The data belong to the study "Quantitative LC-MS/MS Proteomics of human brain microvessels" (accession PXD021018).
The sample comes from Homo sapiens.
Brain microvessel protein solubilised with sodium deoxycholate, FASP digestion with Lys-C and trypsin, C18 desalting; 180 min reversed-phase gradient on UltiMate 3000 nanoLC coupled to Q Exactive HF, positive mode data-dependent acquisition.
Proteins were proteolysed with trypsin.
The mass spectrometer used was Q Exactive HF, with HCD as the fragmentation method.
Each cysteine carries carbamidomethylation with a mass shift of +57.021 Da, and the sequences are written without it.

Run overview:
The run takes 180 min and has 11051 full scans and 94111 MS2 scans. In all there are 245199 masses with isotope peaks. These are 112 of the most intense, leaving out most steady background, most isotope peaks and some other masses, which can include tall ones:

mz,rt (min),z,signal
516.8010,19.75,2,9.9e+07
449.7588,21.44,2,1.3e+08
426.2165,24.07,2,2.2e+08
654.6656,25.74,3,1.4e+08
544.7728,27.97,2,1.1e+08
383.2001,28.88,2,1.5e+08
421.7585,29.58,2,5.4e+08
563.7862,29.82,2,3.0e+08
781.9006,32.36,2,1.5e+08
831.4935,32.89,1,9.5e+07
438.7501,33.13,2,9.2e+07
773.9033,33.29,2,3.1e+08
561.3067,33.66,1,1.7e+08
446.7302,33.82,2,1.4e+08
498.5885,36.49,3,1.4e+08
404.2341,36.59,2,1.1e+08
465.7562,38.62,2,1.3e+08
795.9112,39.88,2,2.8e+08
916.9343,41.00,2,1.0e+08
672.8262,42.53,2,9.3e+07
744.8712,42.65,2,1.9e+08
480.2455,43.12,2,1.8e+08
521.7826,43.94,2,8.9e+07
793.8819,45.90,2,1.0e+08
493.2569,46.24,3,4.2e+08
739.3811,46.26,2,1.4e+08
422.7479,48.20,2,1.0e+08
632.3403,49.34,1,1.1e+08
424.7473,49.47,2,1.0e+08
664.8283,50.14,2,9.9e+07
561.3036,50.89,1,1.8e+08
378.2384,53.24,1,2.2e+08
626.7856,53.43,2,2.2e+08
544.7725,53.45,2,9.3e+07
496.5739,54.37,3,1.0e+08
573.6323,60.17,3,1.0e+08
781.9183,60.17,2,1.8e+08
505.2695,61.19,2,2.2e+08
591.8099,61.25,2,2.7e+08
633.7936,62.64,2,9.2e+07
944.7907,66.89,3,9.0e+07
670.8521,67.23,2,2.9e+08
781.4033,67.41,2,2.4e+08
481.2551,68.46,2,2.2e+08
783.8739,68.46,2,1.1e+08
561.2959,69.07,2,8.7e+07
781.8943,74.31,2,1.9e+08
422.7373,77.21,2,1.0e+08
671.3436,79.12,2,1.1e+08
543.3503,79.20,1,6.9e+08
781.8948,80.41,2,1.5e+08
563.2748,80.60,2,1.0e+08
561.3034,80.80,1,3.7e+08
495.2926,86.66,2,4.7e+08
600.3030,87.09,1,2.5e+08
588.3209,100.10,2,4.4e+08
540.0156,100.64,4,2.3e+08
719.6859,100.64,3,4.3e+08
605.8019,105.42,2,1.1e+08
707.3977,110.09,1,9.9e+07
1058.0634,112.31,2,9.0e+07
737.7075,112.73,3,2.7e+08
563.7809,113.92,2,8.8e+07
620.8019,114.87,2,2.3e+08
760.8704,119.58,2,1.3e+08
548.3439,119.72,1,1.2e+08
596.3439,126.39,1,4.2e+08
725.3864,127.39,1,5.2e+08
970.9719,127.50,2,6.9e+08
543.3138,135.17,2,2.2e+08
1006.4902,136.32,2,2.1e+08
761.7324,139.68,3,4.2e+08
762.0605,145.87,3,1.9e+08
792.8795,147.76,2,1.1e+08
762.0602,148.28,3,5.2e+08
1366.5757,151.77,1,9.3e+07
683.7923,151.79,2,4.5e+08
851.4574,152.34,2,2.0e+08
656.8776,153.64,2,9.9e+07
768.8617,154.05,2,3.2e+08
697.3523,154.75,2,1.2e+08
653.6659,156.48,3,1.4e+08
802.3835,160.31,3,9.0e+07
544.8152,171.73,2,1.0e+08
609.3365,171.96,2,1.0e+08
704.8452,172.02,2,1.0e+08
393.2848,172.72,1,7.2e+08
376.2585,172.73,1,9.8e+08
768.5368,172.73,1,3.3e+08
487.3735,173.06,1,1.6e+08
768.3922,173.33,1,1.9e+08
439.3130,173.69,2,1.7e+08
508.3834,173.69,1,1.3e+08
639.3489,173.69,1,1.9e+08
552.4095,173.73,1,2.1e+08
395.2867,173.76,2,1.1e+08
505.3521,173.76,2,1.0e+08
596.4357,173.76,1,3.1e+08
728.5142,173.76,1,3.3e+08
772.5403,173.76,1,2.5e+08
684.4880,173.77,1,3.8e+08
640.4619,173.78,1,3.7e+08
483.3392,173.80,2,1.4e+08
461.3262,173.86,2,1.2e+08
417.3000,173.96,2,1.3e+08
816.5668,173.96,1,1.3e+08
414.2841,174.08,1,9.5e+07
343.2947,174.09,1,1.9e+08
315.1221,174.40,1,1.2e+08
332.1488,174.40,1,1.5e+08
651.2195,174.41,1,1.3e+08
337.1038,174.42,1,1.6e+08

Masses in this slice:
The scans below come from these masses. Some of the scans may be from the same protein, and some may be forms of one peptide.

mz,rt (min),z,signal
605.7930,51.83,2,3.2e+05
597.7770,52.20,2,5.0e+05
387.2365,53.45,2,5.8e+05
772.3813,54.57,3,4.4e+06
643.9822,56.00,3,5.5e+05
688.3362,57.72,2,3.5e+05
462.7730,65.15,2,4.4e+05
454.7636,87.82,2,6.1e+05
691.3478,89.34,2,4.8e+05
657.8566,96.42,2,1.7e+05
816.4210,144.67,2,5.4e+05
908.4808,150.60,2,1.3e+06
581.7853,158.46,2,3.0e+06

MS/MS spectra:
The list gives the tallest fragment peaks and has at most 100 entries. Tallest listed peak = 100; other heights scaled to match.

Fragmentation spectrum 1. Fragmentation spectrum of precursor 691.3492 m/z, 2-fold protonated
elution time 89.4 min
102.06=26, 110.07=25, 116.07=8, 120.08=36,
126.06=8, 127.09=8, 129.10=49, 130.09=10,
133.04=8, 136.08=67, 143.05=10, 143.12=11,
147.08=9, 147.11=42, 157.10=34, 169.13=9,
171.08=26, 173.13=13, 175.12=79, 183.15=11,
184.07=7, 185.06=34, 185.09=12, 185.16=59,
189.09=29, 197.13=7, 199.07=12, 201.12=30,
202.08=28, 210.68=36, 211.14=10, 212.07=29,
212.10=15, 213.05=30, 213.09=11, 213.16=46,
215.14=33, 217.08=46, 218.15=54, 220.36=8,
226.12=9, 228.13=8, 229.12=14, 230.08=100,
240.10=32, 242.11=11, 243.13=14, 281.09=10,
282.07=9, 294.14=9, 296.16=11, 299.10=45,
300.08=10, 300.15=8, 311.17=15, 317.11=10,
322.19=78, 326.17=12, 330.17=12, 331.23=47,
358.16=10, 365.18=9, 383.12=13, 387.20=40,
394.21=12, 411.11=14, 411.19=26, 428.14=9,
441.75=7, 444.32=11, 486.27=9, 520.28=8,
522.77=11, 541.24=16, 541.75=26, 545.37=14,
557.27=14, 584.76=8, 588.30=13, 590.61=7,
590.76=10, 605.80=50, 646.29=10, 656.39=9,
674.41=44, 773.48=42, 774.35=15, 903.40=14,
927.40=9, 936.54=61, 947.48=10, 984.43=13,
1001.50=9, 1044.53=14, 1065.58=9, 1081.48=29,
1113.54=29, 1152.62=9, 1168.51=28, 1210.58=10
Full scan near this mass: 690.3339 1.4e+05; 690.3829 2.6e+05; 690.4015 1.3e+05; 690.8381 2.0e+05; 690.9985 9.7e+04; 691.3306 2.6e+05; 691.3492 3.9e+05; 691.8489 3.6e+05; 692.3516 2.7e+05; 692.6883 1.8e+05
Peak assignments:
230.08 b(2)
136.08 Imm-Y
936.54 y(8)
218.15 y(2)
129.10 y(1)-H2O
331.23 y(3)
299.10 b(3)-H2O
674.41 y(6)
147.11 y(1)
773.48 y(7)
201.12 y(2)-NH3
213.05 b(2)-NH3
212.07 b(2)-H2O
202.08 a(2)
102.06 Imm-E
545.37 y(5)
330.17 internal VET
444.32 y(4)
130.09 y(1)-NH3
317.11 b(3)
300.08 b(3)-NH3
656.39 y(6)-H2O
1065.58 y(9)
428.14 b(4)-H2O
1152.62 y(10)
Sequence: DNSEYVETIIAK
Confidence in the match: near certain
Other contenders: none close
Protein: 26S proteasome non-ATPase regulatory subunit 1 (PSMD1, Q99460)

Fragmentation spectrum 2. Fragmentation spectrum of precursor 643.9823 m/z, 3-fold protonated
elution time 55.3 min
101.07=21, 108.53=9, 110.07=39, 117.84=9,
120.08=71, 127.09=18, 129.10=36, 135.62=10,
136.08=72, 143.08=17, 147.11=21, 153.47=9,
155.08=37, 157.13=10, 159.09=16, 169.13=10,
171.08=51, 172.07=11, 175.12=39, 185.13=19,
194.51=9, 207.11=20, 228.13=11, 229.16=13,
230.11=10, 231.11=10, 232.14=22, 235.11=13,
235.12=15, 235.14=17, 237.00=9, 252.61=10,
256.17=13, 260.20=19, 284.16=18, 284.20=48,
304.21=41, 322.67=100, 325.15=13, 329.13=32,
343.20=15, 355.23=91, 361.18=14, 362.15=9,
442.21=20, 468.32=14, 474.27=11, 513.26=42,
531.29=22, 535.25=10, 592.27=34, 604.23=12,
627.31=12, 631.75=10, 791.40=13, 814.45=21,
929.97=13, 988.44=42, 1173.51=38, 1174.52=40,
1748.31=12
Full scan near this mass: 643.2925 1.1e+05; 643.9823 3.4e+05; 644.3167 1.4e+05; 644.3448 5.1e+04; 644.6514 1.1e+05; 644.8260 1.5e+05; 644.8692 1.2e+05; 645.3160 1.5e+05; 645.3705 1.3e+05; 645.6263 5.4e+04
Peak assignments:
322.67 y(6)(2+)
988.44 b(11)
1174.52 b(13) 13C
175.12 y(1)
1173.51 b(13)
155.08 b(2)
592.27 b(7)
232.14 y(2)
531.29 y(5)
814.45 y(8)
101.07 Imm-Q
127.09 a(2)
284.16 internal GLP(ox)
361.18 y(3)
325.15 b(4)
627.31 y(6)-NH3
474.27 y(4)
535.25 b(6)
Sequence: GPP(ox)GPP(ox)GPP(ox)GEQGLP(ox)GLEGR
Confidence in the match: toss-up
Other contenders: none close
Protein: Collagen alpha-3(V) chain (COL5A3, P25940), if the peptide is right

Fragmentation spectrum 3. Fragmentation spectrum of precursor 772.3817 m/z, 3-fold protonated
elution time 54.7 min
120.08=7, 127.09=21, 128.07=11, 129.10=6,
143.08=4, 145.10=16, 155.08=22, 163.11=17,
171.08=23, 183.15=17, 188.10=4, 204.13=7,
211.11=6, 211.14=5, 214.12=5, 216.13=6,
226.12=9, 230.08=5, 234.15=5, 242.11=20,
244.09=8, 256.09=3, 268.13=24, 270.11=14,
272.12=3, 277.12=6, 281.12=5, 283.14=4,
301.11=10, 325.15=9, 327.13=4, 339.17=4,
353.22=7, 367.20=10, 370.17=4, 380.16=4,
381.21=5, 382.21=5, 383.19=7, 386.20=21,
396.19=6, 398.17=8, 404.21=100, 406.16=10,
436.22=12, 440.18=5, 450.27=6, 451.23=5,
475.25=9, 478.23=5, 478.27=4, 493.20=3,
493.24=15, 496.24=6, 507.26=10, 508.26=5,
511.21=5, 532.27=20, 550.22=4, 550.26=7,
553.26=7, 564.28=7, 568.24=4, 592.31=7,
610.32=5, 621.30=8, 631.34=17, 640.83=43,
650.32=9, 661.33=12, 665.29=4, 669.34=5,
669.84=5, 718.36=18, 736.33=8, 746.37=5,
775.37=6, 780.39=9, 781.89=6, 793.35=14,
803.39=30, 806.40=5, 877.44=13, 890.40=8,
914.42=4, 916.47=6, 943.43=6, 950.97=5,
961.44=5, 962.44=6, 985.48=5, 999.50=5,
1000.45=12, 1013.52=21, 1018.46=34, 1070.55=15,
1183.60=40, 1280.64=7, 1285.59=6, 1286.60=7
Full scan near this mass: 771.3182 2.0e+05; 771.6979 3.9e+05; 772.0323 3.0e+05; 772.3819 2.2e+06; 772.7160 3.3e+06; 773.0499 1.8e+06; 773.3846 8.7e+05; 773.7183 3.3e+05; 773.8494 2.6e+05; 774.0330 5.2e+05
Peak assignments: none
Sequence: unknown

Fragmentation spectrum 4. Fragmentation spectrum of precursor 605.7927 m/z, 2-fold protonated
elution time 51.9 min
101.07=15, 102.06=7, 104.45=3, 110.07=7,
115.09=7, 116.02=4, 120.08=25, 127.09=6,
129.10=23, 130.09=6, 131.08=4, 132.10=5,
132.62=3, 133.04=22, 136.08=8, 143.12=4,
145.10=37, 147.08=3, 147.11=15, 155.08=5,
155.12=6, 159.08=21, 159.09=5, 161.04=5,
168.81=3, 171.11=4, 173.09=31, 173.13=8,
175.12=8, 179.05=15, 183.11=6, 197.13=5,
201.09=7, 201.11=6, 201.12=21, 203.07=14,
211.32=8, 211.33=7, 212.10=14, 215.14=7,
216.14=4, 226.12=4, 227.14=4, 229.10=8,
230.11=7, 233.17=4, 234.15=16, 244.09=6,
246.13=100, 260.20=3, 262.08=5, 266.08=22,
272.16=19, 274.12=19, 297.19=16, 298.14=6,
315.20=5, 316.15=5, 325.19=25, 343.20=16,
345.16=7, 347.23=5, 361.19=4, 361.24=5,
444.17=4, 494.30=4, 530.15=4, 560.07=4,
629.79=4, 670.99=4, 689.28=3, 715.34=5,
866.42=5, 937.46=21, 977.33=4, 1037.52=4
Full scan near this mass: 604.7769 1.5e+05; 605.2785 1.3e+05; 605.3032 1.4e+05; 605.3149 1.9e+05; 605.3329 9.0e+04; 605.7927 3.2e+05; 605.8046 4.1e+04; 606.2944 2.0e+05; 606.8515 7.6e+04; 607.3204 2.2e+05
Peak assignments:
246.13 a(2)
120.08 Imm-F
129.10 y(1)-H2O
133.04 a(1)
937.46 y(8)
274.12 b(2)
234.15 y(2)
101.07 Imm-Q
147.11 y(1)
345.16 b(3)
102.06 Imm-E
130.09 y(1)-NH3
866.42 y(7)
347.23 y(3)
494.30 y(4)
444.17 internal AEQD
216.14 y(2)-H2O
Sequence: CLAEQDFISK
Confidence in the match: near certain
Other contenders: none close
Protein: Exocyst complex component 1 (EXOC1, Q9NV70)

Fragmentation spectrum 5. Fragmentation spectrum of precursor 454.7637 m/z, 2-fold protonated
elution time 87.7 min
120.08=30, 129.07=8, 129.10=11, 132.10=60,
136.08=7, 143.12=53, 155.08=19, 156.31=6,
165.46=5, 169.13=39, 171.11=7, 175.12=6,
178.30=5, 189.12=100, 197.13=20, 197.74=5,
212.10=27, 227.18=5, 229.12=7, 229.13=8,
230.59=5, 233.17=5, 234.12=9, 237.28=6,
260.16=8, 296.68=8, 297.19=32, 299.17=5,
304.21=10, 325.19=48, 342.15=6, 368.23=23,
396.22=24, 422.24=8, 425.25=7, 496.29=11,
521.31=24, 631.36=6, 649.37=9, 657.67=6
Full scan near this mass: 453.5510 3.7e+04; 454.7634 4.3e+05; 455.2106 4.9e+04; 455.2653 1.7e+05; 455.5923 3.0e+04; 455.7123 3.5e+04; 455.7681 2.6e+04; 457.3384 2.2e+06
Peak assignments:
189.12 y(2)
132.10 y(1)
325.19 b(4)
297.19 a(4)
396.22 internal PAGGI
155.08 b(2)
422.24 b(5)
171.11 y(2)-H2O
299.17 internal AGGI
Sequence: GPLGPAGGIGL
Confidence in the match: near certain
Other contenders: none close
Protein: Collagen alpha-3(V) chain (COL5A3, P25940)

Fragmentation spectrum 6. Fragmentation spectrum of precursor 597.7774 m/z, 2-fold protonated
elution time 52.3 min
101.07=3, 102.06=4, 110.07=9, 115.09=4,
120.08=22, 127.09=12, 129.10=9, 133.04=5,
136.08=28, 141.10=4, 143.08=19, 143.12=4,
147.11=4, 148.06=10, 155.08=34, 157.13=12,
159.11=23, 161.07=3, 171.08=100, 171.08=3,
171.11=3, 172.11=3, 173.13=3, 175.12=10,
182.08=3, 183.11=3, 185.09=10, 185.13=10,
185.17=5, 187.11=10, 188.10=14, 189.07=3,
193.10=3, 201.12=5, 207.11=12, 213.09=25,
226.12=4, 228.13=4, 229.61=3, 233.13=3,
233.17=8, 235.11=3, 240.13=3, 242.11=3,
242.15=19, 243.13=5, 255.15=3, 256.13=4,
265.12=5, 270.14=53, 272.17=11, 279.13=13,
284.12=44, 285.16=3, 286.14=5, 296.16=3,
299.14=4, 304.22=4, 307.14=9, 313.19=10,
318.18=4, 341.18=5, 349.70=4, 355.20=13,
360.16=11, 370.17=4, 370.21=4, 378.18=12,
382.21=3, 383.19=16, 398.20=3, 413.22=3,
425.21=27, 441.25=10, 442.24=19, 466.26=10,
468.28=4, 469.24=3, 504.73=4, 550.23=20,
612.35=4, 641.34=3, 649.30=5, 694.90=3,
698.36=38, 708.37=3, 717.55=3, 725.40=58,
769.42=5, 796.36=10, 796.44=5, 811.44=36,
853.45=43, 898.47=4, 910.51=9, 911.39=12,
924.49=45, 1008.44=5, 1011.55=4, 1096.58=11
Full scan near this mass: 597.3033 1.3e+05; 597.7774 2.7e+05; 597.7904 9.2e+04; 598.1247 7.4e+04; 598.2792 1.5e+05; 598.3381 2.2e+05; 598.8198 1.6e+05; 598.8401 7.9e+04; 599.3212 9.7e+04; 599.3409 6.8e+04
Peak assignments:
159.11 a(2)
120.08 Imm-F
550.23 y(5)
911.39 y(8)
378.18 y(3)
187.11 b(2)
796.36 y(7)
307.14 y(2)
129.10 y(1)-H2O
133.04 Imm-C(cam)
649.30 y(6)
1008.44 y(9)
147.11 y(1)
504.73 y(9)(2+)
Sequence: SVPDFVGDACK
Confidence in the match: very likely
Other contenders: none close
Protein: Major vault protein (MVP, Q14764)

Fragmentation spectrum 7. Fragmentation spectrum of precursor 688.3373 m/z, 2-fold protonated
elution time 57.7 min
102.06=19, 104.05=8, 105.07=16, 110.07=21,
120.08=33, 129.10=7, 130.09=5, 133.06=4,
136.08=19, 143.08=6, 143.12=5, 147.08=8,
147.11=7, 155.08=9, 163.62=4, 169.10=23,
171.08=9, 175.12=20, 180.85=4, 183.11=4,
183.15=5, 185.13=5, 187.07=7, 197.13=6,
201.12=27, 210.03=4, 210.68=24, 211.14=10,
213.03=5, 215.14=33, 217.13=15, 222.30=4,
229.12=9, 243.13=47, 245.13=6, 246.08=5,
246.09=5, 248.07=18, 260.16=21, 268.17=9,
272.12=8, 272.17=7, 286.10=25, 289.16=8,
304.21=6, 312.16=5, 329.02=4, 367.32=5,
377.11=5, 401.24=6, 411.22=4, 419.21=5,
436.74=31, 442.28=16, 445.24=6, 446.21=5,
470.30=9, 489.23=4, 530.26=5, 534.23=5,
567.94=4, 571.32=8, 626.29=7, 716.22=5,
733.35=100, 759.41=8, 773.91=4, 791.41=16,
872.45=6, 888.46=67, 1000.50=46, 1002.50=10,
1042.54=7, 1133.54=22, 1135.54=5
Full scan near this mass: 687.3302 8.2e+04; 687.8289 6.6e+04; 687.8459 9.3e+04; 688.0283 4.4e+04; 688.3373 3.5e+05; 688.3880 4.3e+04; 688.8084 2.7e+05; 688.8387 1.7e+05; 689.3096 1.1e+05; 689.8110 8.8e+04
Peak assignments:
888.46 y(8)
243.13 b(2)
215.14 a(2)
1133.54 y(10)
175.12 y(1)
102.06 Imm-E
136.08 Imm-Y
791.41 y(7)
442.28 y(4)
1002.50 y(9)
268.17 internal VAP
104.05 Imm-M
571.32 y(5)
272.17 y(2)
Sequence: LEMNPGYEVAPR
Confidence in the match: near certain
Other contenders: none close
Protein: SWI/SNF-related matrix-associated actin-dependent regulator of chromatin subfamily A member 2 (SMARCA2, P51531) (or a close relative)

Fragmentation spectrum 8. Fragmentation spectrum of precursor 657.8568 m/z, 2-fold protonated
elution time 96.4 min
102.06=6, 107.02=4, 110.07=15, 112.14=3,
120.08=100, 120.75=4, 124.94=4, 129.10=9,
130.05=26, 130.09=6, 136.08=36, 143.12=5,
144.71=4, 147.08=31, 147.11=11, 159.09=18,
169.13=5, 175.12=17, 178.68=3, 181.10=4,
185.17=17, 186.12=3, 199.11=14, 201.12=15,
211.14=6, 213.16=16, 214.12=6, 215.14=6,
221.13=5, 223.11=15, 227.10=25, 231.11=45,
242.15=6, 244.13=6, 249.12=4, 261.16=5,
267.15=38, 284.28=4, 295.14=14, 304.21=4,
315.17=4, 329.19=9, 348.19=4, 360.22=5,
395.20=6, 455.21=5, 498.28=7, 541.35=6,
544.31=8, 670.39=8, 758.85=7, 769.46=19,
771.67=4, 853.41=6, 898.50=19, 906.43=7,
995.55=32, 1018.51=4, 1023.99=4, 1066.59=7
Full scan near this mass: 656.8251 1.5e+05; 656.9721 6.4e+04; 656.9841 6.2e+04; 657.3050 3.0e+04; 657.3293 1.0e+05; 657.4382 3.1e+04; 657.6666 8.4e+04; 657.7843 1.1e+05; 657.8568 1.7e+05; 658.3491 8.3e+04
Peak assignments:
120.08 Imm-F
231.11 b(2)-H2O
995.55 y(9)
769.46 y(7)
898.50 y(8)
175.12 y(1)
329.19 y(3)
670.39 y(6)
1066.59 y(10)
498.28 y(9)(2+)
541.35 y(5)
102.06 Imm-E
221.13 a(2)
455.21 internal PQ(deam)VE
249.12 b(2)
Sequence: FTAPQ(deam)VELVGPR
Confidence in the match: near certain
Other contenders: none close
Protein: Periaxin (PRX, Q9BXM0)

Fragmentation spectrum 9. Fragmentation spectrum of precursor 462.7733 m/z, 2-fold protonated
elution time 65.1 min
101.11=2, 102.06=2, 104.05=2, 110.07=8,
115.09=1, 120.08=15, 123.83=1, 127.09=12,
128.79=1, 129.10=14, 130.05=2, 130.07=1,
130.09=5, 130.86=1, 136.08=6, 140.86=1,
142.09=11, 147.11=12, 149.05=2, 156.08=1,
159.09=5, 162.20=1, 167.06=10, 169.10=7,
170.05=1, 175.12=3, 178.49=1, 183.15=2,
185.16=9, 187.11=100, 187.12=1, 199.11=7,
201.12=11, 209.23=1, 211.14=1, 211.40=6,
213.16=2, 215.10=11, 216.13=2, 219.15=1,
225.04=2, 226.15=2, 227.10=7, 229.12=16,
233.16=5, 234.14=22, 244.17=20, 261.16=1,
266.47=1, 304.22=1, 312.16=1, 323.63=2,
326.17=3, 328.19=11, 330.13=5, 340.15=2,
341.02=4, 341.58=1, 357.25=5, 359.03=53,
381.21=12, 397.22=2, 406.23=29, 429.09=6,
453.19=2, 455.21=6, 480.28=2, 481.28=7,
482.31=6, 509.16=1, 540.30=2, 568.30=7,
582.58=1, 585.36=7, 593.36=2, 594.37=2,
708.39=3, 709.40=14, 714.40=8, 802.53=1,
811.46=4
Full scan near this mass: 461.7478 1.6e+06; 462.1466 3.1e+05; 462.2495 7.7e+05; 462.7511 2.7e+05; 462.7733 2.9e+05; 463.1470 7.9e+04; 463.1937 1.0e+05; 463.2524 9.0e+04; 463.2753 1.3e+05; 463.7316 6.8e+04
Peak assignments:
406.23 y(7)(2+)
244.17 y(2)
129.10 y(1)-H2O
147.11 y(1)
714.40 y(6)
568.30 b(5)
585.36 y(5)
357.25 y(3)
130.09 y(1)-NH3
811.46 y(7)
540.30 a(5)
226.15 y(2)-H2O
101.11 Imm-K
183.15 a(2)
102.06 Imm-E
211.14 b(2)
Sequence: LPEVELPK
Confidence in the match: near certain
Other contenders: none close
Protein: Periaxin (PRX, Q9BXM0)

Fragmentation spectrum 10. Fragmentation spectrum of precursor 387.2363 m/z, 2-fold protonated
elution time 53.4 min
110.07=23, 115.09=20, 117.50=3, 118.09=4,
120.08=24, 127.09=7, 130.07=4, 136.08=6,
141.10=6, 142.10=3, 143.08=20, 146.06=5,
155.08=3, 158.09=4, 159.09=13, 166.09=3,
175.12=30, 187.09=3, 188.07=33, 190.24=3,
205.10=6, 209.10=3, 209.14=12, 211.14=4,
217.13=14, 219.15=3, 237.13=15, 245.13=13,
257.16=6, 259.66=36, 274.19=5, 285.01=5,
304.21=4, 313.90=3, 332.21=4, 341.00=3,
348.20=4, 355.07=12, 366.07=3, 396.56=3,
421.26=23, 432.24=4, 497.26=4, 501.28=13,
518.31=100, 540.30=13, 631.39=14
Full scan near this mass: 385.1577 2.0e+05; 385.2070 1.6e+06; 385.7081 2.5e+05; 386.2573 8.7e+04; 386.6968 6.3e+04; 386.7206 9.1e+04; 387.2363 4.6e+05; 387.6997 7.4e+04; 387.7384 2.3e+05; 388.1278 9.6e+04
Peak assignments:
518.31 y(4)
259.66 y(4)(2+)
175.12 y(1)
120.08 Imm-F
421.26 y(3)
143.08 b(2)
115.09 a(2)
631.39 y(5)
217.13 internal PF-CO
245.13 internal PF
501.28 y(4)-NH3
257.16 y(2)-NH3
274.19 y(2)
211.14 internal LP
158.09 y(1)-NH3
Sequence: AALPFVR
Confidence in the match: near certain
Other contenders: none close
Protein: Very-long-chain (3R)-3-hydroxyacyl-CoA dehydratase 2 (HACD2, Q6Y1H2)

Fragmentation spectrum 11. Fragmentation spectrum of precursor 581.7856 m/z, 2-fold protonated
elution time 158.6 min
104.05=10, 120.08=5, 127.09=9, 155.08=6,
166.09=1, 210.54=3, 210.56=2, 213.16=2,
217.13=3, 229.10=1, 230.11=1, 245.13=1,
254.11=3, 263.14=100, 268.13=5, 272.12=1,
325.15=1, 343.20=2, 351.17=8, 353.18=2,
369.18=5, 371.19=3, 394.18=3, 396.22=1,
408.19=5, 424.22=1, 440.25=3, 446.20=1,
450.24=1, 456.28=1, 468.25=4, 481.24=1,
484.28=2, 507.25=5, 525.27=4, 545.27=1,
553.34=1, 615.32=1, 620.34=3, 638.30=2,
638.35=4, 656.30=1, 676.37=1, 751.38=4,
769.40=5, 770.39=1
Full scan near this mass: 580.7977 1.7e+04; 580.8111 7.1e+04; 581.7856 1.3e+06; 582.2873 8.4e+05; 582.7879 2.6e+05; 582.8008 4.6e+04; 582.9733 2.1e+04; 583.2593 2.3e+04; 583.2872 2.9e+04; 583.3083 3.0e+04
Peak assignments:
263.14 y(2)
104.05 Imm-M
127.09 a(2)
155.08 b(2)
268.13 b(3)
408.19 b(5)-H2O
769.40 b(8)
507.25 b(6)-H2O
120.08 Imm-F
369.18 internal PP(ox)GT
468.25 internal PP(ox)GTV
638.35 b(7)
525.27 b(6)
751.38 b(8)-H2O
371.19 internal P(ox)GTV
394.18 y(3)
217.13 internal IM-CO
620.34 b(7)-H2O
254.11 internal P(ox)GT-H2O
213.16 internal VI
484.28 internal P(ox)GTVI
325.15 b(4)
245.13 internal IM
615.32 internal P(ox)GTVIM
229.10 internal MP
166.09 y(1)
272.12 internal P(ox)GT
Sequence: GPP(ox)GTVIMMPF
Confidence in the match: toss-up
Other contenders: none close
Protein: Collagen alpha-3(V) chain (COL5A3, P25940), if the peptide is right

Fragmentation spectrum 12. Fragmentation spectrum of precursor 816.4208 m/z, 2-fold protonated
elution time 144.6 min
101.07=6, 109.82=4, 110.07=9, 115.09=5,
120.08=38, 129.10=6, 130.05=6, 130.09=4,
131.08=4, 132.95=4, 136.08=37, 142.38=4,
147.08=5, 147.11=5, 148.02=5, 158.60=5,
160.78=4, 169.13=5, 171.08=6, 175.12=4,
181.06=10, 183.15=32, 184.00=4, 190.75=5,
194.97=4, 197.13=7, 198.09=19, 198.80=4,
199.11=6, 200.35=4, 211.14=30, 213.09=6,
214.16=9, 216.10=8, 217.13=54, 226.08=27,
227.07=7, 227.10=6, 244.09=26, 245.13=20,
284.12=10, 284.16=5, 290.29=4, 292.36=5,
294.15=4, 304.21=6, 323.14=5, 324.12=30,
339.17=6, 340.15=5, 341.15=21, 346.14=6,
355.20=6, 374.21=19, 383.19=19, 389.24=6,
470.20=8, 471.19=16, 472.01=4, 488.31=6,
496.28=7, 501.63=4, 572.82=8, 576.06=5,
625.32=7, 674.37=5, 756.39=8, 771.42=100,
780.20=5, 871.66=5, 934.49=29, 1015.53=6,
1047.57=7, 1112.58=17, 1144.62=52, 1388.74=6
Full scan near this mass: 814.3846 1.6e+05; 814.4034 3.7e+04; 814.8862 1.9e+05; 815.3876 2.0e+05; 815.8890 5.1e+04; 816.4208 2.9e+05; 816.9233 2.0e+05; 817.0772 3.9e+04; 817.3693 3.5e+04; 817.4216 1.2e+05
Peak assignments:
771.42 y(7)
217.13 internal PF-CO
1144.62 y(10)
120.08 Imm-F
136.08 Imm-Y
183.15 internal PL-CO
211.14 internal PL
324.12 b(3)-NH3
934.49 y(8)
226.08 b(2)-H2O
244.09 b(2)
341.15 b(3)
245.13 internal PF
374.21 internal PLY
383.19 internal PGEV
471.19 b(4)-NH3
284.12 internal PGE
572.82 y(10)(2+)
470.20 b(4)-H2O
216.10 a(2)
227.07 b(2)-NH3
496.28 internal PGEVL
625.32 internal PGEVLE
1047.57 y(9)
129.10 y(1)-H2O
101.07 a(1)
389.24 y(3)
488.31 y(4)
213.09 internal DP
1388.74 y(12)
323.14 b(3)-H2O
674.37 y(6)
147.11 y(1)
130.09 y(1)-NH3
Sequence: QDPFPLYPGEVLEK
Confidence in the match: near certain
Other contenders: none close
Protein: Major vault protein (MVP, Q14764)

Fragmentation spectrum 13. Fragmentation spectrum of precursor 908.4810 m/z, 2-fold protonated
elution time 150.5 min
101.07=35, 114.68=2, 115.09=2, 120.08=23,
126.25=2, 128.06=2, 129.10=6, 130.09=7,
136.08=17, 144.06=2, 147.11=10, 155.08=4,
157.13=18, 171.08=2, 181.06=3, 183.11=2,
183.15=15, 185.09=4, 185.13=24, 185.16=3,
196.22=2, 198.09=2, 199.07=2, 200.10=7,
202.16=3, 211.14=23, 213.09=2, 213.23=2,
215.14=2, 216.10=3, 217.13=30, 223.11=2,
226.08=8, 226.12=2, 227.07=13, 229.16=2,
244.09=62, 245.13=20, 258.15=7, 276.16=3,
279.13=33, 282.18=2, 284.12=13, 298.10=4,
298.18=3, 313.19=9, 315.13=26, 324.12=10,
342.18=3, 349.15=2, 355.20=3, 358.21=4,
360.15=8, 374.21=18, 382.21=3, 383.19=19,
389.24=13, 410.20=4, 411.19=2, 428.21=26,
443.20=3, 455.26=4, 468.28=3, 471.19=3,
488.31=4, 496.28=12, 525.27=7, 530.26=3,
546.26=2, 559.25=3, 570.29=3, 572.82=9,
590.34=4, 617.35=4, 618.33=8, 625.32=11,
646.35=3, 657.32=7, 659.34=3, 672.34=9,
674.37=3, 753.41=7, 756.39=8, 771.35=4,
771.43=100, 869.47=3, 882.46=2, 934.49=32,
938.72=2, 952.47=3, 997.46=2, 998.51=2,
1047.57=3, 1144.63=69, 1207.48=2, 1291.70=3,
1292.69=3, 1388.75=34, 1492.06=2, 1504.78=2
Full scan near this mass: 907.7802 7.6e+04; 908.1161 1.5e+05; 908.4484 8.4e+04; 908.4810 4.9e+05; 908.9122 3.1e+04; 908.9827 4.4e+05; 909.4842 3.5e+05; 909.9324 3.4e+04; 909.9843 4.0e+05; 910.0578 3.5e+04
Relative to scan 12, the neutral mass is about 184.12 Da heavier. The peaks in common include scan 12's y(4), y(6), y(7), y(8), y(9), y(10), y(10)(2+) and y(12). Moved by the same mass: scan 12's b(2) to 428.21 (b(4) here), b(3) to 525.27 (b(5) here).
Peak assignments:
771.43 y(7)
1144.63 y(10)
244.09 internal QD
101.07 Imm-Q
1388.75 y(12)
934.49 y(8)
217.13 internal PF-CO
315.13 internal AQD
428.21 b(4)
185.13 b(2)
211.14 internal PL
120.08 Imm-F
245.13 internal PF
383.19 internal PGEV
157.13 a(2)
374.21 internal PLY
136.08 Imm-Y
183.15 internal PL-CO
389.24 y(3)
284.12 internal PGE
496.28 internal PGEVL
625.32 internal PGEVLE
147.11 y(1)
672.34 b(6)
572.82 y(10)(2+)
313.19 b(3)
360.15 internal DPF
618.33 internal PFPLY
525.27 b(5)
258.15 y(2)-H2O
657.32 internal PLYPGE
130.09 y(1)-NH3
200.10 internal AQ
753.41 y(7)-H2O
129.10 y(1)-H2O
358.21 internal FPL
488.31 y(4)
617.35 y(5)
410.20 b(4)-H2O
185.09 internal DP-CO
155.08 internal PG
455.26 internal PFPL
1047.57 y(9)
342.18 internal PFP
674.37 y(6)
1292.69 y(11) 13C
276.16 y(2)
216.10 internal QD-CO
646.35 y(11)(2+)
1291.70 y(11)
213.09 internal DP
411.19 b(4)-NH3
Sequence: LAQDPFPLYPGEVLEK
Confidence in the match: near certain
Other contenders: none close
Protein: Major vault protein (MVP, Q14764)

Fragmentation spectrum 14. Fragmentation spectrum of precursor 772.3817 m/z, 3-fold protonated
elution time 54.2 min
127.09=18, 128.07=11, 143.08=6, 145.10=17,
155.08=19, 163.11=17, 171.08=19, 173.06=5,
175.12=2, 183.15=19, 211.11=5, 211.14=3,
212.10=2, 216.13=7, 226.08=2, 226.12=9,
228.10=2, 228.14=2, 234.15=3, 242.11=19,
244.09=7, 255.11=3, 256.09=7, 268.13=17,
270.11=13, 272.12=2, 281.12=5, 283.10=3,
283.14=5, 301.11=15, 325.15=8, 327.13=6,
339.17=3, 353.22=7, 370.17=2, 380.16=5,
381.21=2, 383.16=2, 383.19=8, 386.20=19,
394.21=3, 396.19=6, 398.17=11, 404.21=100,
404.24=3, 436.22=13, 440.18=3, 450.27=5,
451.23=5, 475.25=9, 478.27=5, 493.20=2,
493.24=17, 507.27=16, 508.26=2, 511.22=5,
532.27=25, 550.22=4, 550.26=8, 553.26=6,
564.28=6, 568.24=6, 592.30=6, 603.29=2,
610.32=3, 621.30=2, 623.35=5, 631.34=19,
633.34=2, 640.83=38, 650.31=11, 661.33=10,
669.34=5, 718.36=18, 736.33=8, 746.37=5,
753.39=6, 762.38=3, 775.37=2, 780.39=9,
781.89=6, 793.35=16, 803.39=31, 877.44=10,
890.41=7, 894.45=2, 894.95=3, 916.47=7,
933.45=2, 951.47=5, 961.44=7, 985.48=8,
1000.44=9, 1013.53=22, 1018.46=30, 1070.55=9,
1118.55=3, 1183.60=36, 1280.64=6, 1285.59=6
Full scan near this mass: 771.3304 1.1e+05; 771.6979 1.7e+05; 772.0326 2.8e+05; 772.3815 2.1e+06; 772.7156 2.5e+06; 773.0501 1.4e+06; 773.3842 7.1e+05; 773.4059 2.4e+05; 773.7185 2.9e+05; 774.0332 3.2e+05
Peak assignments: none
Sequence: unassigned

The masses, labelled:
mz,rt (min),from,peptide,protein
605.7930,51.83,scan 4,CLAEQDFISK,EXOC1
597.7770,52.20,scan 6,SVPDFVGDACK,MVP
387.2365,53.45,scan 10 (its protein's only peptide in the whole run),AALPFVR,HACD2 (rests on one peptide)
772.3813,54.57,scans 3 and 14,unlabelled,-
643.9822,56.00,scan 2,GPP(ox)GPP(ox)GPP(ox)GEQGLP(ox)GLEGR (uncertain),"COL5A3, if the peptide is right"
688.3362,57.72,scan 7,LEMNPGYEVAPR,SMARCA2 (or a close relative)
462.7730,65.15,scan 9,LPEVELPK,PRX
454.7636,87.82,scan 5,GPLGPAGGIGL,COL5A3
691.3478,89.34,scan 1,DNSEYVETIIAK,PSMD1
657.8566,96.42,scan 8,FTAPQ(deam)VELVGPR,PRX
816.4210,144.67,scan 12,QDPFPLYPGEVLEK,MVP
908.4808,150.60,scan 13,LAQDPFPLYPGEVLEK,MVP
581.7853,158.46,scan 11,GPP(ox)GTVIMMPF (only a guess),"COL5A3, if the peptide is right"

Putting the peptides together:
- Scans 6, 12 and 13: 3 peptides of Major vault protein (MVP, Q14764). These scans cover residues 92-107 and 563-573 of its 893 residues.
- Scans 8 and 9: 2 peptides of Periaxin (PRX, Q9BXM0). These scans cover residues 229-240 and 465-472 of its 1461 residues.